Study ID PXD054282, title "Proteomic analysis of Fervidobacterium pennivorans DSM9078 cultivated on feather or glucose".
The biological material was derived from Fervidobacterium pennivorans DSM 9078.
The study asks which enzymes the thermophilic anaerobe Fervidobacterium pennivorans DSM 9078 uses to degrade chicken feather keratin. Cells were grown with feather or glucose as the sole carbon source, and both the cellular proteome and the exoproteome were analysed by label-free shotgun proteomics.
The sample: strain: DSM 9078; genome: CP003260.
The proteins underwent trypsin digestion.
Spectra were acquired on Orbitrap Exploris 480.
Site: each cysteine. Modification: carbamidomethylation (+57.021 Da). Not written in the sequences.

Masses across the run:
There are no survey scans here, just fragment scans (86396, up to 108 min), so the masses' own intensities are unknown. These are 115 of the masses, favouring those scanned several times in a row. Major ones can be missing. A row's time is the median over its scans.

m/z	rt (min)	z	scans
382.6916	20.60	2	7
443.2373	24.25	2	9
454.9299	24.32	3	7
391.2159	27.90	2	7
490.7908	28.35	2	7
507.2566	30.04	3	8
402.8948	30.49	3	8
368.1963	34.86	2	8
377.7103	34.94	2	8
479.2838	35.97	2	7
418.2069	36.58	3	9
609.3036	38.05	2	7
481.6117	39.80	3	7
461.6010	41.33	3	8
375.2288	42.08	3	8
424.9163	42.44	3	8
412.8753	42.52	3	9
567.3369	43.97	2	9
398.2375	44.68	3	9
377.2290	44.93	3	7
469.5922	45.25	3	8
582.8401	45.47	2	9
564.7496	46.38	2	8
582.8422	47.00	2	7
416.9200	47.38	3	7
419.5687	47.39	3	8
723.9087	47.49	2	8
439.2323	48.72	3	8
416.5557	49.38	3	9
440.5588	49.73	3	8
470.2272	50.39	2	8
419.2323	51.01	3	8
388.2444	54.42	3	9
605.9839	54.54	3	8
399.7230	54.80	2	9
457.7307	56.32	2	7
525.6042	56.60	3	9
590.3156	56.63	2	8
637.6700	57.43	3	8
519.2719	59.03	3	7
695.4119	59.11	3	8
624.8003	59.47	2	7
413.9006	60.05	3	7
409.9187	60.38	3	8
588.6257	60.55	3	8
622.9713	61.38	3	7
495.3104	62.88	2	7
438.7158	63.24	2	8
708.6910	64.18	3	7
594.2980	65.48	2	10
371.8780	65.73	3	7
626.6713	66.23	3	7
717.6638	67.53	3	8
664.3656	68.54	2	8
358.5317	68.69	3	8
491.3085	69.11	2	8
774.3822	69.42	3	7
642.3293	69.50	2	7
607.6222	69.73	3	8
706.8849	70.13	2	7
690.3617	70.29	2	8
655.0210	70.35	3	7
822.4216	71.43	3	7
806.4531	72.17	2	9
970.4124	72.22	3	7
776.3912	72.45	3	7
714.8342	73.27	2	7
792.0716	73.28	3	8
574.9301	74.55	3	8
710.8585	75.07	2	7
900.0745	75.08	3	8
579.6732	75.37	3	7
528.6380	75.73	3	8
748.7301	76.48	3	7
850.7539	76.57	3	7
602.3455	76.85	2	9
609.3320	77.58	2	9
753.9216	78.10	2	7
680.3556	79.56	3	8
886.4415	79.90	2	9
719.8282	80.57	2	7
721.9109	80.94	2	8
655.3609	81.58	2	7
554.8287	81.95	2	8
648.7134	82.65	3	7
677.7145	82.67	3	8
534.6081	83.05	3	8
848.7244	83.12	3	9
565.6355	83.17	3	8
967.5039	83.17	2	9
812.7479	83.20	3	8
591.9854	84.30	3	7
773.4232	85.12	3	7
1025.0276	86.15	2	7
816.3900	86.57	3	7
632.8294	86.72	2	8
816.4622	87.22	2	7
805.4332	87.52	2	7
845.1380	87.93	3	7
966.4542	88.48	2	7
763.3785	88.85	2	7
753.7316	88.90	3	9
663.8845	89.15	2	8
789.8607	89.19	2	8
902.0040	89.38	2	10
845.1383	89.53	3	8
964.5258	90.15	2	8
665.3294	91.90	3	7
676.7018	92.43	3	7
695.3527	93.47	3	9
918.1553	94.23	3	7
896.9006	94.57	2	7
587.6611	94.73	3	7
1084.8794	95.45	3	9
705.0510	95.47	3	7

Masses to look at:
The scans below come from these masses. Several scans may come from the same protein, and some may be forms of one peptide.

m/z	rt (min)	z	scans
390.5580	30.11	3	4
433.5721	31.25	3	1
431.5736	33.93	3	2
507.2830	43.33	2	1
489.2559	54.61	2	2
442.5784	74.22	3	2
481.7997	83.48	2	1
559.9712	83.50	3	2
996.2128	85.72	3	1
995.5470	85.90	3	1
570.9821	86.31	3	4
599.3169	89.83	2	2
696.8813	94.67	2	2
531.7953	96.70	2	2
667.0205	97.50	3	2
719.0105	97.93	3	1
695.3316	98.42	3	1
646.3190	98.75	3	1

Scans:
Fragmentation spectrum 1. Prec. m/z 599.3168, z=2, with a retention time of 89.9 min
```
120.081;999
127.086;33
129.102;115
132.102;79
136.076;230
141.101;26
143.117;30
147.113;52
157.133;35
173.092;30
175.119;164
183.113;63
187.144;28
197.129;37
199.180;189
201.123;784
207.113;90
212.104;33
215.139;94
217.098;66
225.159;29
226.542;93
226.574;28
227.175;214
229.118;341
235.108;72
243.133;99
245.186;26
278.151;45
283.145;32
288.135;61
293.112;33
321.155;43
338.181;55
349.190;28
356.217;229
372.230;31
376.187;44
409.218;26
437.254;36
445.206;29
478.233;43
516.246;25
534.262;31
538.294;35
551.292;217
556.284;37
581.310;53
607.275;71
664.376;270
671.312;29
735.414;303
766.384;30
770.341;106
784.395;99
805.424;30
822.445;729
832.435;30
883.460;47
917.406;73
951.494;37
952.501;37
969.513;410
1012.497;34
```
Fragment assignments:
175.119: y1
338.181: y2
437.254: y3
551.292: y4
664.376: y5
735.414: y6
822.445: y7
969.513: y8
229.118: b2
376.187: b3
321.155: y2-NH3
805.424: y7-NH3
951.494: y8-H2O
445.206: b4-H2O
516.246: b5-H2O
201.123: a2
207.113: int FS-CO
217.098: int FS-H2O
235.108: int FS
120.081: immonium F
136.076: immonium Y
952.501: y8-H2O isotope
Top candidate: DLFSAINVYR
Conf.: firm
Not ruled out: n/a
Source protein: Glycosyltransferase (Ferpe_0502, H9UAU7)

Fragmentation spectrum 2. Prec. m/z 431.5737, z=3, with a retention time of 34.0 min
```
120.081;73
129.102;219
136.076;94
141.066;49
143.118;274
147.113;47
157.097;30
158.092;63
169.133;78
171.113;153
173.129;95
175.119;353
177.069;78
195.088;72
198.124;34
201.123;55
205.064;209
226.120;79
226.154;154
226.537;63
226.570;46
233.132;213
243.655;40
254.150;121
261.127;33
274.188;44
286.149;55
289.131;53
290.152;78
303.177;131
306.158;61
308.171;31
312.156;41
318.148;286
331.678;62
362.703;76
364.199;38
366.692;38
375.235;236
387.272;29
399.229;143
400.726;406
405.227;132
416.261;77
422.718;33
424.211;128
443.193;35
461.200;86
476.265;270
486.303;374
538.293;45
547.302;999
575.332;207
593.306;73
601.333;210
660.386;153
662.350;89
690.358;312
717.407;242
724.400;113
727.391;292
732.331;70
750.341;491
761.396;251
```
Fragment assignments:
175.119: y1
303.177: y2
416.261: y3
157.097: b2
593.306: b6
158.092: y1-NH3
286.149: y2-NH3
129.102: a2
Top candidate: GVGHLEVNAIQR
Conf.: good
Not ruled out: n/a
Source protein: Glycosyltransferase (Ferpe_0502, H9UAU7)

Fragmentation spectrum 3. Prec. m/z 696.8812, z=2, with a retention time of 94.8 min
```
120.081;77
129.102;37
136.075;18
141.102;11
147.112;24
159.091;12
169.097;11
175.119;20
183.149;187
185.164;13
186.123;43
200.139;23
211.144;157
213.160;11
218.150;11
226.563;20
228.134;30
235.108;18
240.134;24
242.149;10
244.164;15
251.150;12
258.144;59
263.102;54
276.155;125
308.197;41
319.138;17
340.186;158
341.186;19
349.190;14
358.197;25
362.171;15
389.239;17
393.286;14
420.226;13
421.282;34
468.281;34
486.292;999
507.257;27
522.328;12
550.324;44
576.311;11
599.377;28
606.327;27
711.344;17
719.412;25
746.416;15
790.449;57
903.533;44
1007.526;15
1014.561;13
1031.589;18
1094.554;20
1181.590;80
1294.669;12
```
Fragment assignments:
147.112: y1
218.150: y2
349.190: y3
420.226: y4
507.257: y5
606.327: y6
719.412: y7
790.449: y8
903.533: y9
1031.589: y10
263.102: b2
362.171: b3
129.102: y1-H2O
200.139: y2-H2O
1014.561: y10-NH3
235.108: a2
120.081: immonium F
Top candidate: FDVQLAIVSAMAK
Conf.: firm
Not ruled out: n/a
Source protein: Glycosyltransferase (Ferpe_0502, H9UAU7)

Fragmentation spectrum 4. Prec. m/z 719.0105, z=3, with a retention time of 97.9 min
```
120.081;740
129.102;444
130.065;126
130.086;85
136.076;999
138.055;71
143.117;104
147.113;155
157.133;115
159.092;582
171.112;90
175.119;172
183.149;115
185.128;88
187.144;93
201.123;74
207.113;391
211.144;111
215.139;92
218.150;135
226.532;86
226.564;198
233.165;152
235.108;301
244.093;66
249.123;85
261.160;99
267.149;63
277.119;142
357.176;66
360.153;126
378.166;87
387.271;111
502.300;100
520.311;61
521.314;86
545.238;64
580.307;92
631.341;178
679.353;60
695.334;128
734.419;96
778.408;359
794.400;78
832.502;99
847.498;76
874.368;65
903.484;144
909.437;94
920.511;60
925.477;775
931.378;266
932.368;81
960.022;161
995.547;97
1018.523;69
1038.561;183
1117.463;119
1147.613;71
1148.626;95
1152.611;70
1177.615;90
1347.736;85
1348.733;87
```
Fragment assignments:
175.119: y1
387.271: y3
502.300: y4
631.341: y5
778.408: y6
925.477: y7
1038.561: y8
695.334: y17 3+
874.368: b8
931.378: b9
1117.463: b10
120.081: immonium F
159.092: immonium W
Top candidate: AM[+15.9949]AKDDPEGWIFFEDVLR
Conf.: good
Not ruled out: n/a
Source protein: Glycosyltransferase (Ferpe_0502, H9UAU7)

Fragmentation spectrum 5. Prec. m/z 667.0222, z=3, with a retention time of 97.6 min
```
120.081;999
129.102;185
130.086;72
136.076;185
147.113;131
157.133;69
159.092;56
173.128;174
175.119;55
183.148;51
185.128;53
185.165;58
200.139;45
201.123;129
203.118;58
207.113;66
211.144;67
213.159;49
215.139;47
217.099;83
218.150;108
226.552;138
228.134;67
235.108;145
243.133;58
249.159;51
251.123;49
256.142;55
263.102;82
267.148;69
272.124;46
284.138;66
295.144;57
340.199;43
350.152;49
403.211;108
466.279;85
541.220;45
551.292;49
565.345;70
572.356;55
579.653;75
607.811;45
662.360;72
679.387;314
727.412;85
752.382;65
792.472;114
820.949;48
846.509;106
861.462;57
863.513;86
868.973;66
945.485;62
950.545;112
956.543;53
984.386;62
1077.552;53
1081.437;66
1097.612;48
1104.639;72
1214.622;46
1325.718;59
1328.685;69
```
Fragment assignments:
147.113: y1
466.279: y3
565.345: y4
679.387: y5
340.199: y5 2+
792.472: y6
863.513: y7
950.545: y8
1097.612: y9
1325.718: y11
727.412: y12 2+
868.973: y14 2+
579.653: y14 3+
263.102: b2
129.102: y1-H2O
130.086: y1-NH3
662.360: y5-NH3
235.108: a2
157.133: int AI-CO
185.128: int AI
200.139: int IN-CO
228.134: int IN
284.138: int PW
120.081: immonium F
136.076: immonium Y
159.092: immonium W
Top candidate: FDPWKDLFSAINVYRK
Conf.: firm
Not ruled out: n/a
Source protein: Glycosyltransferase (Ferpe_0502, H9UAU7)

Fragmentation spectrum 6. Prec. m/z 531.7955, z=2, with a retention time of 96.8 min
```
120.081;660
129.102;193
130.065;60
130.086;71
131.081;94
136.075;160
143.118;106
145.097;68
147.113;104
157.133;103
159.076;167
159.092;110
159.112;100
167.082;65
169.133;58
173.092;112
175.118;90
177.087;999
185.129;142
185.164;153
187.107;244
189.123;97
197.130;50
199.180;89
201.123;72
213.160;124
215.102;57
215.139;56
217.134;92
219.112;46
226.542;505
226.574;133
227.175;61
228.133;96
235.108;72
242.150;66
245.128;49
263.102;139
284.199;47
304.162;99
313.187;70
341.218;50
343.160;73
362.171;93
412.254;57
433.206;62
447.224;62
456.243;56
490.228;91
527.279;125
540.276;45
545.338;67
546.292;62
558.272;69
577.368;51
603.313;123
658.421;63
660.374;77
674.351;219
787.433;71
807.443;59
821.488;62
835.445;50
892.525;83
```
Against scan 3, the neutral mass is about 330.17 Da lighter. The peaks in common include scan 3's b2 and b3. Shifted by that mass: scan 3's y5 to 177.087 (y2 here).
Fragment assignments:
177.087: y2
263.102: b2
362.171: b3
490.228: b4
603.313: b5
674.351: b6
787.433: b7
159.076: y2-H2O
235.108: a2
284.199: int AIV
313.187: int QLA
341.218: int VQL
343.160: int DVQ
412.254: int VQLA
456.243: int DVQL
120.081: immonium F
Top candidate: FDVQLAIVSA
Conf.: firm
Not ruled out: n/a
Source protein: Glycosyltransferase (Ferpe_0502, H9UAU7)

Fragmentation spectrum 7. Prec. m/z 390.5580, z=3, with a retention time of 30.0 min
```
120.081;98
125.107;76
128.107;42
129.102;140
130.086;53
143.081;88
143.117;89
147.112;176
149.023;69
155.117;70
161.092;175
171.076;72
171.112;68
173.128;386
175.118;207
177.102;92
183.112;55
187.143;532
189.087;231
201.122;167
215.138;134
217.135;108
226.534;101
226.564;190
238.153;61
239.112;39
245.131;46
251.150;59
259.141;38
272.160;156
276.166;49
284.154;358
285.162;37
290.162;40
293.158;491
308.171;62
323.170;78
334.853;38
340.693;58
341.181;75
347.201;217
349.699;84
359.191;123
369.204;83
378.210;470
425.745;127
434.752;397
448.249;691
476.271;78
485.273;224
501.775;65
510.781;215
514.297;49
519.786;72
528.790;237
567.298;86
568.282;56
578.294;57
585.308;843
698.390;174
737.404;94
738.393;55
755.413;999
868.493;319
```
Fragment assignments:
175.118: y1
276.166: y2
347.201: y3
448.249: y4
585.308: y5
293.158: y5 2+
698.390: y6
349.699: y6 2+
755.413: y7
378.210: y7 2+
868.493: y8
434.752: y8 2+
485.273: y9 2+
528.790: y10 2+
201.122: b2
259.141: y2-NH3
567.298: y5-H2O
568.282: y5-NH3
284.154: y5-H2O 2+
340.693: y6-H2O 2+
737.404: y7-H2O
738.393: y7-NH3
369.204: y7-H2O 2+
425.745: y8-H2O 2+
476.271: y9-H2O 2+
519.786: y10-H2O 2+
183.112: b2-H2O
173.128: a2
143.117: int LG-CO
161.092: int ST-CO
171.076: int ST-H2O
171.112: int LG
187.143: int TL-CO
189.087: int ST
215.138: int TL
239.112: int HT
251.150: int LH
272.160: int TLG
308.171: int GLH
359.191: int STLG
Top candidate: LSTLGLHTATR
Conf.: firm
Not ruled out: n/a
Source protein: Glycosyltransferase (Ferpe_0502, H9UAU7)

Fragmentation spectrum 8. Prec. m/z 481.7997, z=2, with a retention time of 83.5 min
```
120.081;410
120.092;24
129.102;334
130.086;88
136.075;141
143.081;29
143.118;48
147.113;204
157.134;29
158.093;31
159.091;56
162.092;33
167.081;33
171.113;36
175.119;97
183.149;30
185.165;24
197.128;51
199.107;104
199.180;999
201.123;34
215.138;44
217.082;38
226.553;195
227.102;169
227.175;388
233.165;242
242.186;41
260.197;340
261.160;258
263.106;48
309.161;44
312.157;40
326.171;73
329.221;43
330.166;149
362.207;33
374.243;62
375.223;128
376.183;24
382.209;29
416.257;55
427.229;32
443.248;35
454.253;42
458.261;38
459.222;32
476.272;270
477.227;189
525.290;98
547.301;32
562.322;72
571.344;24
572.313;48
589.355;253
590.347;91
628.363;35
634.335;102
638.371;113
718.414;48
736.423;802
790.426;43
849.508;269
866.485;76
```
Fragment assignments:
147.113: y1
260.197: y2
375.223: y3
476.272: y4
589.355: y5
736.423: y6
849.508: y7
227.175: b2
374.243: b3
129.102: y1-H2O
130.086: y1-NH3
242.186: y2-H2O
458.261: y4-H2O
571.344: y5-H2O
718.414: y6-H2O
199.180: a2
197.128: int LT-H2O
215.138: int LT
217.082: int TD
233.165: int LF-CO
261.160: int LF
312.157: int LTD-H2O
330.166: int LTD
362.207: int FLT
443.248: int LTDL
120.081: immonium F
Top candidate: ILFLTDLK
Conf.: firm
Not ruled out: n/a
Source protein: Glycosyltransferase (Ferpe_0502, H9UAU7)

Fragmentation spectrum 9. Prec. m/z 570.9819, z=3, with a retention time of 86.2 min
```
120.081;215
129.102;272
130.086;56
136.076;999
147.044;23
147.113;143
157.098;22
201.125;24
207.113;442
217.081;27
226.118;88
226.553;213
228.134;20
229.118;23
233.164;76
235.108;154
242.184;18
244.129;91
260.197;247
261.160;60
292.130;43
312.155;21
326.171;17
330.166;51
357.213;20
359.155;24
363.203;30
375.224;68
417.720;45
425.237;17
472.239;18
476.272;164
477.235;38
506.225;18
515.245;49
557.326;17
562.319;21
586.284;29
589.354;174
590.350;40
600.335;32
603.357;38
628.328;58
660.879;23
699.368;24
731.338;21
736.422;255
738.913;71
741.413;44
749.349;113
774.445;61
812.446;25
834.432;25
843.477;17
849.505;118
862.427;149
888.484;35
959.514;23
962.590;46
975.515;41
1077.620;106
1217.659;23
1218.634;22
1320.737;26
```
Relative to scan 8, this peptide measures about 748.34 Da heavier. Recurring here: that scan's y1, y2, y3, y4, y5, y6 and y7. Moved by the same mass: that scan's b2 to 975.515 (b9 here).
Fragment assignments:
147.113: y1
260.197: y2
375.224: y3
476.272: y4
589.354: y5
736.422: y6
849.505: y7
962.590: y8
1077.620: y9
603.357: y10 2+
1320.737: y11
660.879: y11 2+
738.913: y13 2+
774.445: y14 2+
235.108: b2
292.130: b3
506.225: b5
749.349: b7
862.427: b8
975.515: b9
129.102: y1-H2O
130.086: y1-NH3
357.213: y3-H2O
731.338: b7-H2O
1217.659: b11-H2O
1218.634: b11-NH3
207.113: a2
834.432: a8
157.098: int GV
201.125: int DI-CO
217.081: int TD
228.134: int AGV
229.118: int DI
233.164: int LF-CO
244.129: int DK
261.160: int LF
312.155: int LTD-H2O
330.166: int LTD
359.155: int DKD
472.239: int DKDI
477.235: int FLTD
120.081: immonium F
136.076: immonium Y
Top candidate: YAGVDKDILFLTDLK
Conf.: firm
Not ruled out: n/a
Source protein: Glycosyltransferase (Ferpe_0502, H9UAU7)

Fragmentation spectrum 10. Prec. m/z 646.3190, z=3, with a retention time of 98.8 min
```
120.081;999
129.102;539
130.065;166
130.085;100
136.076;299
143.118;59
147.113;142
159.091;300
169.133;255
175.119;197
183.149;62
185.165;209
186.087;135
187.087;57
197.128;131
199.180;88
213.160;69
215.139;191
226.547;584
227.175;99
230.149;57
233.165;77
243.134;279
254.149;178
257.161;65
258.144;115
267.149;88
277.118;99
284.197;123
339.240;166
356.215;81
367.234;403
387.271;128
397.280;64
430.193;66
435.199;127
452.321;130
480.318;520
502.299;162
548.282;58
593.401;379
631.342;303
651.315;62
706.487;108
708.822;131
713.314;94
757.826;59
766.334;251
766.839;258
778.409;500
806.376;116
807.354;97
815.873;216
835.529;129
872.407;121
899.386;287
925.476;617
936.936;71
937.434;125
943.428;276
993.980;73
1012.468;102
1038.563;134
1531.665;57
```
Against scan 4, this peptide measures about 218.07 Da lighter. The peaks in common include that scan's y1, y3, y4, y5, y6, y7 and y8. Moved by the same mass: that scan's b9 to 713.314 (b7 here), b10 to 899.386 (b8 here).
Fragment assignments:
175.119: y1
387.271: y3
502.299: y4
631.342: y5
778.409: y6
925.476: y7
1038.563: y8
430.193: b4
713.314: b7
899.386: b8
1012.468: b9
766.839: b13-H2O 2+
120.081: immonium F
159.091: immonium W
Top candidate: AKDDPEGWIFFEDVLR
Conf.: firm
Not ruled out: n/a
Source protein: Glycosyltransferase (Ferpe_0502, H9UAU7)

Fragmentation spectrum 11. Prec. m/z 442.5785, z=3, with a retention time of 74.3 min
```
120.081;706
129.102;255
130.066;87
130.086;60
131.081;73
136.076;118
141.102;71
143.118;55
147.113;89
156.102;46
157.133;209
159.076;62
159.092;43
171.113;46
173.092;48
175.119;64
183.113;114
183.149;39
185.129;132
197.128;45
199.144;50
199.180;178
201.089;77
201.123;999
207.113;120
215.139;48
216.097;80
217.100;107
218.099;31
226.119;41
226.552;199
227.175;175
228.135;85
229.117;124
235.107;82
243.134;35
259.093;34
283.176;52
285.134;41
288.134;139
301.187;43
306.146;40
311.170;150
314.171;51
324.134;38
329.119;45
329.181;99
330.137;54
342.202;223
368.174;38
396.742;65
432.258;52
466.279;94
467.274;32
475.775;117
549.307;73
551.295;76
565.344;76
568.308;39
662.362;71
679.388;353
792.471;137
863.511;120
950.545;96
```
Relative to scan 1, this peptide measures about 128.09 Da heavier. Shared peaks include scan 1's b2. Shifted by that mass: that scan's y2 to 466.279 (y3 here), y3 to 565.344 (y4 here), y4 to 679.388 (y5 here), y5 to 792.471 (y6 here), y6 to 863.511 (y7 here).
Fragment assignments:
147.113: y1
466.279: y3
565.344: y4
283.176: y4 2+
679.388: y5
792.471: y6
396.742: y6 2+
863.511: y7
432.258: y7 2+
950.545: y8
475.775: y8 2+
549.307: y9 2+
229.117: b2
129.102: y1-H2O
130.086: y1-NH3
662.362: y5-NH3
201.123: a2
131.081: int SA-CO
157.133: int AI-CO
159.076: int SA
185.129: int AI
207.113: int FS-CO
228.135: int IN
235.107: int FS
288.134: int FSA-H2O
306.146: int FSA
120.081: immonium F
136.076: immonium Y
Top candidate: DLFSAINVYRK
Conf.: firm
Not ruled out: n/a
Source protein: Glycosyltransferase (Ferpe_0502, H9UAU7)

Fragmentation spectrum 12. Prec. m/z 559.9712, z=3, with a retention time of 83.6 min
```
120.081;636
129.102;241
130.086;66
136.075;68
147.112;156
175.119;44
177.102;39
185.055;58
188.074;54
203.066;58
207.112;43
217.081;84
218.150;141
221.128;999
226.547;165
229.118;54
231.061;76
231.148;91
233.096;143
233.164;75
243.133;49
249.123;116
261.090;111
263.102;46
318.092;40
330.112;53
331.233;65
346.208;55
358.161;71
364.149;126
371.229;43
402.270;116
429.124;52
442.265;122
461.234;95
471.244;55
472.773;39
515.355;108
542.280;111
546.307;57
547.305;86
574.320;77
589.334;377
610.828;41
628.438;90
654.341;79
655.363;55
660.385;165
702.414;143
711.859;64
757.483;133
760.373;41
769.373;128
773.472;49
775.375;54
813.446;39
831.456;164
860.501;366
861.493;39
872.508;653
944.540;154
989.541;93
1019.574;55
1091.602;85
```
Fragment assignments:
147.112: y1
218.150: y2
775.375: b6
129.102: y1-H2O
130.086: y1-NH3
471.244: b8-H2O 2+
120.081: immonium F
Top candidate: ERFDVQLAIVSAMAK
Conf.: tentative
Not ruled out: KFVERFPEEQIGAK [speculative]
More than one sequence is compatible with the scan.
Source protein: Glycosyltransferase (Ferpe_0502, H9UAU7), if the peptide is right
Apparently also in the isolation window: TFDELIALAK (2+), giving b2 249.123, y3 331.233, b3 364.149, y4 402.270, y5 515.355, y6 628.438, y7 757.483, y8 872.508, y9 1019.574

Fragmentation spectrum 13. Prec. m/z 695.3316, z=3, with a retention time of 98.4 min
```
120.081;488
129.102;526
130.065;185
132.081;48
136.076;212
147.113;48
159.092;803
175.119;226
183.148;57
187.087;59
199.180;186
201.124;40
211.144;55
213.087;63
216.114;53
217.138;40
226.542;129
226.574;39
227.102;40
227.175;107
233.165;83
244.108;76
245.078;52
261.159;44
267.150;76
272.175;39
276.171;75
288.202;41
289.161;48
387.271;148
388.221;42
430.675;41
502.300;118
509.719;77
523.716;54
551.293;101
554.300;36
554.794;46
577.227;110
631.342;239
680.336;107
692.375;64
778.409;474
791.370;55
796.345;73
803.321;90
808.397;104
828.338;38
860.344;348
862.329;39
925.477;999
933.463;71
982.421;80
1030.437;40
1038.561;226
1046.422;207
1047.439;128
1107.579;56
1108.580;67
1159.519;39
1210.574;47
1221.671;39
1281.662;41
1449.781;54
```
Compared with scan 4, this peptide measures about 71.04 Da lighter. Recurring here: scan 4's y1, y3, y4, y5, y6, y7 and y8. Shifted by that mass: scan 4's b8 to 803.321 (b7 here), b9 to 860.344 (b8 here), b10 to 1046.422 (b9 here).
Fragment assignments:
175.119: y1
288.202: y2
387.271: y3
502.300: y4
631.342: y5
778.409: y6
925.477: y7
1038.561: y8
1281.662: y10
933.463: y15 2+
577.227: b5
803.321: b7
860.344: b8
430.675: b8 2+
1046.422: b9
523.716: b9 2+
1159.519: b10
796.345: b8-CH4SO
982.421: b9-CH4SO
213.087: int DP
216.114: int GW-CO
227.102: int PE
233.165: int IF-CO
244.108: int GW
245.078: int ED
261.159: int IF
120.081: immonium F
159.092: immonium W
Top candidate: M[+15.9949]AKDDPEGWIFFEDVLR
Conf.: firm
Not ruled out: n/a
Source protein: Glycosyltransferase (Ferpe_0502, H9UAU7)

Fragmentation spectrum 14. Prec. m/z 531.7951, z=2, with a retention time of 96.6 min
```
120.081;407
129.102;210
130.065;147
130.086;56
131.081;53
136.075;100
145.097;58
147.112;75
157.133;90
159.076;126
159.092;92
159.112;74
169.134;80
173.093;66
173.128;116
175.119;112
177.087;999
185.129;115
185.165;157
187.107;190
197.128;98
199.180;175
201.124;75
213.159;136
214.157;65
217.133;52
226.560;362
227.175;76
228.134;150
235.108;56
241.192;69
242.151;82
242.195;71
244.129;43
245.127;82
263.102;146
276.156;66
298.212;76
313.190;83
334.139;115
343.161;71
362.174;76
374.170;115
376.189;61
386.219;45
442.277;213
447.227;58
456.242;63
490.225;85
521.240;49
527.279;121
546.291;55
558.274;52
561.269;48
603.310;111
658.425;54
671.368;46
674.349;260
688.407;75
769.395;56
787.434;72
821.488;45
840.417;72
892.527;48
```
The same precursor as scan 6 and at about the same time. The peaks in common include scan 6's b2, b3, b4, b5, b6, b7 and y2.
Fragment assignments:
177.087: y2
276.156: y3
263.102: b2
362.174: b3
490.225: b4
603.310: b5
674.349: b6
787.434: b7
159.076: y2-H2O
235.108: a2
298.212: int LAI
343.161: int DVQ
456.242: int DVQL
120.081: immonium F
Top candidate: FDVQLAIVSA
Conf.: firm
Not ruled out: n/a
Source protein: Glycosyltransferase (Ferpe_0502, H9UAU7)

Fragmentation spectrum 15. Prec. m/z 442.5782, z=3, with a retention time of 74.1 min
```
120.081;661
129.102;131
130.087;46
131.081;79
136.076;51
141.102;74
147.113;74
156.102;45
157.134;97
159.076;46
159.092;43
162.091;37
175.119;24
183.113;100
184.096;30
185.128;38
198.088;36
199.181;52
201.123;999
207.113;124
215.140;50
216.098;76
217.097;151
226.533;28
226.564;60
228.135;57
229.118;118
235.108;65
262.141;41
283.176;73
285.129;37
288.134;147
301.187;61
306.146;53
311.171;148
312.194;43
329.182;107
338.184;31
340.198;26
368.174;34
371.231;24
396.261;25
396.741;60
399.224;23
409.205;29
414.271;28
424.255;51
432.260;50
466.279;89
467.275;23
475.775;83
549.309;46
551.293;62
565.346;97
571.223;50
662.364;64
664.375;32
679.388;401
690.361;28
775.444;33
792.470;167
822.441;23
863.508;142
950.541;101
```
Same precursor as scan 11 and at about the same time. The peaks in common include that scan's y5, y6, y6 2+, y7, y7 2+, y8, y8 2+ and y9 2+.
Fragment assignments:
147.113: y1
466.279: y3
565.346: y4
283.176: y4 2+
679.388: y5
340.198: y5 2+
792.470: y6
396.741: y6 2+
863.508: y7
432.260: y7 2+
950.541: y8
475.775: y8 2+
549.309: y9 2+
229.118: b2
129.102: y1-H2O
130.087: y1-NH3
662.364: y5-NH3
775.444: y6-NH3
201.123: a2
131.081: int SA-CO
157.134: int AI-CO
159.076: int SA
185.128: int AI
207.113: int FS-CO
217.097: int FS-H2O
228.135: int IN
235.108: int FS
288.134: int FSA-H2O
306.146: int FSA
120.081: immonium F
136.076: immonium Y
Top candidate: DLFSAINVYRK
Conf.: firm
Not ruled out: n/a
Source protein: Glycosyltransferase (Ferpe_0502, H9UAU7)

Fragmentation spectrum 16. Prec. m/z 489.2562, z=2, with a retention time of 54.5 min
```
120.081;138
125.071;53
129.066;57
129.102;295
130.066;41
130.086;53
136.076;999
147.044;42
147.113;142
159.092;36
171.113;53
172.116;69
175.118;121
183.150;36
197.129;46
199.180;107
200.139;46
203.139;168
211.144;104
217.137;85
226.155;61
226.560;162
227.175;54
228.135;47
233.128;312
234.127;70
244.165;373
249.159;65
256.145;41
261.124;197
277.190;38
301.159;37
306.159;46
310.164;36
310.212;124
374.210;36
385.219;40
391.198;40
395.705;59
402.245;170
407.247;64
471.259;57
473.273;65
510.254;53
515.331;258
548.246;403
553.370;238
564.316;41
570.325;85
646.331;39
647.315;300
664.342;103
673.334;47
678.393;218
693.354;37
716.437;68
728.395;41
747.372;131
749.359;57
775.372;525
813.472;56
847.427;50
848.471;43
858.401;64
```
Fragment assignments:
203.139: y2
548.246: b4
647.315: b5
775.372: b6
120.081: immonium F
Top candidate: ERFDVQLA
Conf.: good
Not ruled out: n/a
Source protein: Glycosyltransferase (Ferpe_0502, H9UAU7)

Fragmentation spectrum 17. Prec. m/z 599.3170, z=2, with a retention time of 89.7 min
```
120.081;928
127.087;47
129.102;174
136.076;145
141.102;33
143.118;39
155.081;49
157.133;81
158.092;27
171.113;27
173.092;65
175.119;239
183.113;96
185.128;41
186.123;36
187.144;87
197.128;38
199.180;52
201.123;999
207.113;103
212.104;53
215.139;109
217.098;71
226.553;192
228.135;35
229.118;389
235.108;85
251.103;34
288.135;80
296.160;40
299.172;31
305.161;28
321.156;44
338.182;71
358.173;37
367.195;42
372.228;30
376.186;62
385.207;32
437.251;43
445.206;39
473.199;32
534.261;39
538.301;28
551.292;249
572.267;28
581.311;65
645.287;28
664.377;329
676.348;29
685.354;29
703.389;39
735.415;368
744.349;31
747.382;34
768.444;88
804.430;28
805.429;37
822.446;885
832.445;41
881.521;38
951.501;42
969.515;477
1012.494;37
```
The same precursor as scan 1 and at about the same time. The peaks in common include that scan's y1, y2, y3, y4, y5, y6, y7 and y8.
Fragment assignments:
175.119: y1
338.182: y2
437.251: y3
551.292: y4
664.377: y5
735.415: y6
822.446: y7
969.515: y8
229.118: b2
376.186: b3
534.261: b5
158.092: y1-NH3
321.156: y2-NH3
804.430: y7-H2O
951.501: y8-H2O
358.173: b3-H2O
445.206: b4-H2O
744.349: b7-NH3
201.123: a2
157.133: int AI-CO
185.128: int AI
207.113: int FS-CO
217.098: int FS-H2O
228.135: int IN
235.108: int FS
299.172: int AIN
120.081: immonium F
136.076: immonium Y
Top candidate: DLFSAINVYR
Conf.: firm
Not ruled out: n/a
Source protein: Glycosyltransferase (Ferpe_0502, H9UAU7)

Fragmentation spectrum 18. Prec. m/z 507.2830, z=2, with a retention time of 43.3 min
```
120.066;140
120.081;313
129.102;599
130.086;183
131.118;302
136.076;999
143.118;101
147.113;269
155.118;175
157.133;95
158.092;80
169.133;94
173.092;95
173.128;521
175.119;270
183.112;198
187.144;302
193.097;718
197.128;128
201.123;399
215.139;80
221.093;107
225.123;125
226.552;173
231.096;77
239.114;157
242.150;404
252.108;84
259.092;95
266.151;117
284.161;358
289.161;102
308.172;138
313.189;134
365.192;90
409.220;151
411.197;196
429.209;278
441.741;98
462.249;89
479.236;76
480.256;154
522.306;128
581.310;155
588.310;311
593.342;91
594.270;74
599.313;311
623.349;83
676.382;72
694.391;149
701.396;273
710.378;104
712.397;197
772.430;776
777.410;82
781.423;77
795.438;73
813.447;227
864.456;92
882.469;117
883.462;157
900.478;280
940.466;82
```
Compared with scan 7, the neutral mass is about 156.10 Da lighter. The peaks in common include scan 7's b2. Shifted by that mass: scan 7's y2 to 120.066 (y1 here), y5 to 429.209 (y4 here), y7 to 599.313 (y6 here), y8 to 712.397 (y7 here).
Fragment assignments:
120.066: y1
429.209: y4
599.313: y6
712.397: y7
813.447: y8
900.478: y9
201.123: b2
173.092: y2-H2O
411.197: y4-H2O
581.310: y6-H2O
694.391: y7-H2O
795.438: y8-H2O
882.469: y9-H2O
441.741: y9-H2O 2+
183.112: b2-H2O
284.161: b3-H2O
173.128: a2
308.172: int GLH
409.220: int GLHT
Top candidate: LSTLGLHTAT
Conf.: firm
Not ruled out: n/a
Source protein: Glycosyltransferase (Ferpe_0502, H9UAU7)

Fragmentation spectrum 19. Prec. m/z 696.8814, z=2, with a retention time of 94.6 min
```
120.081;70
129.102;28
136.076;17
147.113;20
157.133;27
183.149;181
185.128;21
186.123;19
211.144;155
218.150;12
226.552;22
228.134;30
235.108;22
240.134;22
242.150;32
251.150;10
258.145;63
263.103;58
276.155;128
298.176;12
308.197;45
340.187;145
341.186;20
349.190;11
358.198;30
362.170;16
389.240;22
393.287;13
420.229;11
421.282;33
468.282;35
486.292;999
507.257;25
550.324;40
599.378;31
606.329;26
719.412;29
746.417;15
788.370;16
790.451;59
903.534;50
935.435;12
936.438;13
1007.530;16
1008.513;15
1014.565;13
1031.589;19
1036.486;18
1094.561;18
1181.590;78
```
The same precursor as scan 3 and at about the same time. Recurring here: that scan's y3, y4, y5, y6, y7, y8, y9 and y10.
Fragment assignments:
147.113: y1
218.150: y2
349.190: y3
420.229: y4
507.257: y5
606.329: y6
719.412: y7
790.451: y8
903.534: y9
1031.589: y10
263.103: b2
362.170: b3
129.102: y1-H2O
1014.565: y10-NH3
235.108: a2
120.081: immonium F
Top candidate: FDVQLAIVSAMAK
Conf.: firm
Not ruled out: n/a
Source protein: Glycosyltransferase (Ferpe_0502, H9UAU7)

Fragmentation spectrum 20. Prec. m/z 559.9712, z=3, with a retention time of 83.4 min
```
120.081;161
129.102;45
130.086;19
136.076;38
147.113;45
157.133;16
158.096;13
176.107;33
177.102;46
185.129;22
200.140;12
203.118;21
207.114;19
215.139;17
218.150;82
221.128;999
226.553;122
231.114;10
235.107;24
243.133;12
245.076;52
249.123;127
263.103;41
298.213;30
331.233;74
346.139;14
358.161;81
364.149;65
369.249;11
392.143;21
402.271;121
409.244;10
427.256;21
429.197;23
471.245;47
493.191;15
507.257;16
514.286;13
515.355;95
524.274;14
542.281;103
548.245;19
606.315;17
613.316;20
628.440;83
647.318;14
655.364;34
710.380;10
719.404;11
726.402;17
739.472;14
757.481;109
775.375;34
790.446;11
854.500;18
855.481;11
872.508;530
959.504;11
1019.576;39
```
Compared with scan 19, this peptide measures about 285.14 Da heavier. The peaks in common include scan 19's y1, y2, y5, y7 and y8. Shifted by that mass: that scan's b2 to 548.245 (b4 here), b3 to 647.318 (b5 here).
Fragment assignments:
147.113: y1
218.150: y2
507.257: y5
719.404: y7
790.446: y8
548.245: b4
647.318: b5
775.375: b6
959.504: b8
129.102: y1-H2O
130.086: y1-NH3
200.140: y2-H2O
471.245: b8-H2O 2+
120.081: immonium F
Top candidate: ERFDVQLAIVSAMAK
Conf.: good
Not ruled out: n/a
Source protein: Glycosyltransferase (Ferpe_0502, H9UAU7)
Apparently also in the isolation window: TFDELIALAK (2+), giving b2 249.123, y3 331.233, b3 364.149, y4 402.271, b4 493.191, y5 515.355, y6 628.440, y7 757.481, y8 872.508, y9 1019.576

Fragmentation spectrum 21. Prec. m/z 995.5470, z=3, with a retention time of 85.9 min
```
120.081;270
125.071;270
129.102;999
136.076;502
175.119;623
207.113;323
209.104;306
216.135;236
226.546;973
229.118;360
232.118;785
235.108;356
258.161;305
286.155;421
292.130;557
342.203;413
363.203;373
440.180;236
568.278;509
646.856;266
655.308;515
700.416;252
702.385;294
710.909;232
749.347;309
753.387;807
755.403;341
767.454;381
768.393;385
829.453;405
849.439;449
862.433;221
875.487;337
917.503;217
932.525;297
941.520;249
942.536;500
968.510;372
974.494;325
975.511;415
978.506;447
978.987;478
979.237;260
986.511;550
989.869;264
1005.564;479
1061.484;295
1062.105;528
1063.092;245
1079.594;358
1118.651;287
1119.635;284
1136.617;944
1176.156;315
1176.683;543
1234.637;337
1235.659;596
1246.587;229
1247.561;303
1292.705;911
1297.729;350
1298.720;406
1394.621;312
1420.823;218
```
Relative to scan 9, the neutral mass is about 1273.70 Da heavier. Recurring here: that scan's b2, b3, b7, b8 and b9. Moved by the same mass, divided by the ion's charge: scan 9's y1 to 1420.823 (y13 here), y11 2+ to 1297.729 (y23 2+ here).
Fragment assignments:
175.119: y1
700.416: y6
829.453: y7
942.536: y8
1079.594: y9
1136.617: y10
1292.705: y12
646.856: y12 2+
1420.823: y13
710.909: y13 2+
767.454: y14 2+
1005.564: y18 2+
1062.105: y19 2+
1118.651: y20 2+
1176.156: y21 2+
1297.729: y23 2+
235.108: b2
292.130: b3
749.347: b7
862.433: b8
975.511: b9
1235.659: b11
875.487: b16 2+
286.155: y2-NH3
702.385: y13-NH3 2+
207.113: a2
989.869: p-NH3 3+
229.118: int DI
342.203: int DIL
120.081: immonium F
136.076: immonium Y
Top candidate: YAGVDKDILFLTDLKGVGHLEVNAIQR
Conf.: firm
Not ruled out: n/a
Source protein: Glycosyltransferase (Ferpe_0502, H9UAU7)

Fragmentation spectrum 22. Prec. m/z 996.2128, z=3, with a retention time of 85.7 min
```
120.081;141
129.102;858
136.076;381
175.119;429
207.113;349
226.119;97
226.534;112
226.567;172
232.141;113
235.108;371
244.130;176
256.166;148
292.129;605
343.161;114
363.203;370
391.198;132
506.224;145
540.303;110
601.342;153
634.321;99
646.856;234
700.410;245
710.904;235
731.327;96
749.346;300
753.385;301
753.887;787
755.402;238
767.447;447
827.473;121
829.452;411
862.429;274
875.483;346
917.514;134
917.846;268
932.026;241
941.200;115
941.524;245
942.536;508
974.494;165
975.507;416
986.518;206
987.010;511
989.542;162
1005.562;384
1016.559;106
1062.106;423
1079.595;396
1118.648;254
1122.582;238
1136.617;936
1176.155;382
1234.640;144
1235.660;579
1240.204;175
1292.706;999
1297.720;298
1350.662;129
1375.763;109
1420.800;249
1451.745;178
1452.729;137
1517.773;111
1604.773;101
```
Fragment assignments:
175.119: y1
601.342: y5
700.410: y6
829.452: y7
942.536: y8
1079.595: y9
540.303: y9 2+
1136.617: y10
1292.706: y12
646.856: y12 2+
1420.800: y13
710.904: y13 2+
767.447: y14 2+
932.026: y17 2+
1005.562: y18 2+
1062.106: y19 2+
1118.648: y20 2+
1176.155: y21 2+
1240.204: y22 2+
1297.720: y23 2+
1375.763: y25 2+
917.514: y25 3+
235.108: b2
292.129: b3
391.198: b4
506.224: b5
634.321: b6
749.346: b7
862.429: b8
975.507: b9
1122.582: b10
1235.660: b11
1451.745: b13
875.483: b16 2+
207.113: a2
363.203: a4
989.542: p-H2O 3+
244.130: int DK
343.161: int EVN
120.081: immonium F
136.076: immonium Y
917.846: y25 3+ isotope
Top candidate: YAGVDKDILFLTDLKGVGHLEVNAIQR isolated at M+2
Conf.: firm
Not ruled out: n/a
Source protein: Glycosyltransferase (Ferpe_0502, H9UAU7)

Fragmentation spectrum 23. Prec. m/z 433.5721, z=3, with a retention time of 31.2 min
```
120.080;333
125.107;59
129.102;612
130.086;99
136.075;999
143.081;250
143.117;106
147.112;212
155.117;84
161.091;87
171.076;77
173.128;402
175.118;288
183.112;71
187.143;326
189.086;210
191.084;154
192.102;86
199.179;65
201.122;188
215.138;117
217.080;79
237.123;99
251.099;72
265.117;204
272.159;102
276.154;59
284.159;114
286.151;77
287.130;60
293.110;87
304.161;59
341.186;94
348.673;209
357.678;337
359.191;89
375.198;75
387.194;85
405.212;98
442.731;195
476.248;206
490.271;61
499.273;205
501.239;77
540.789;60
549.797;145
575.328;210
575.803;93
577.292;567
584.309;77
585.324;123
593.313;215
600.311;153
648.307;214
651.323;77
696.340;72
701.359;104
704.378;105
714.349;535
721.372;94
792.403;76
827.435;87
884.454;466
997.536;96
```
Relative to scan 7, the neutral mass is about 129.04 Da heavier. Shared peaks include that scan's b2. Moved by the same mass: that scan's y1 to 304.161 (y2 here), y2 to 405.212 (y3 here), y3 to 476.248 (y4 here), y4 to 577.292 (y5 here), y5 to 714.349 (y6 here).
Fragment assignments:
304.161: y2
405.212: y3
476.248: y4
577.292: y5
714.349: y6
357.678: y6 2+
827.435: y7
884.454: y8
442.731: y8 2+
997.536: y9
499.273: y9 2+
549.797: y10 2+
593.313: y11 2+
201.122: b2
286.151: y2-H2O
387.194: y3-H2O
696.340: y6-H2O
348.673: y6-H2O 2+
490.271: y9-H2O 2+
540.789: y10-H2O 2+
584.309: y11-H2O 2+
183.112: b2-H2O
284.159: b3-H2O
173.128: a2
161.091: int ST-CO
171.076: int ST-H2O
187.143: int TL-CO
189.086: int ST
215.138: int TL
272.159: int TLG
359.191: int STLG
Top candidate: LSTLGLHTATRE
Conf.: firm
Not ruled out: n/a
Source protein: Glycosyltransferase (Ferpe_0502, H9UAU7)

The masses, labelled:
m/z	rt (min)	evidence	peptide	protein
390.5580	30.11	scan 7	LSTLGLHTATR	Glycosyltransferase (H9UAU7)
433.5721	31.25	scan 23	LSTLGLHTATRE	Glycosyltransferase (H9UAU7)
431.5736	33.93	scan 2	GVGHLEVNAIQR	Glycosyltransferase (H9UAU7)
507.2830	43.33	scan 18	LSTLGLHTAT	Glycosyltransferase (H9UAU7)
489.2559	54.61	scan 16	ERFDVQLA	Glycosyltransferase (H9UAU7)
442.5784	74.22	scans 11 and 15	DLFSAINVYRK	Glycosyltransferase (H9UAU7)
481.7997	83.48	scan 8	ILFLTDLK	Glycosyltransferase (H9UAU7)
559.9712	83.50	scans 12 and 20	ERFDVQLAIVSAMAK	Glycosyltransferase (H9UAU7)
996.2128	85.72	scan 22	YAGVDKDILFLTDLKGVGHLEVNAIQR isolated at M+2	Glycosyltransferase (H9UAU7)
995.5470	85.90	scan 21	YAGVDKDILFLTDLKGVGHLEVNAIQR	Glycosyltransferase (H9UAU7)
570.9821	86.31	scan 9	YAGVDKDILFLTDLK	Glycosyltransferase (H9UAU7)
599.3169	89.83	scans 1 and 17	DLFSAINVYR	Glycosyltransferase (H9UAU7)
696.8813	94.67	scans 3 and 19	FDVQLAIVSAMAK	Glycosyltransferase (H9UAU7)
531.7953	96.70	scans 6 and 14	FDVQLAIVSA	Glycosyltransferase (H9UAU7)
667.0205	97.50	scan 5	FDPWKDLFSAINVYRK	Glycosyltransferase (H9UAU7)
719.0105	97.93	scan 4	AM[+15.9949]AKDDPEGWIFFEDVLR	Glycosyltransferase (H9UAU7)
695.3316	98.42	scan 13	M[+15.9949]AKDDPEGWIFFEDVLR	Glycosyltransferase (H9UAU7)
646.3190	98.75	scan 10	AKDDPEGWIFFEDVLR	Glycosyltransferase (H9UAU7)

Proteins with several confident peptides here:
- Scans 1, 2, 3, 4, 5, 6, 7, 8, 9, 10, 11, 13, 14, 15, 16, 17, 18, 19, 20, 21, 22 and 23: 17 peptides of Glycosyltransferase (Ferpe_0502, H9UAU7). These scans cover residues 231-246 and 249-316 of its 406 residues. Scan 12 may belong here too.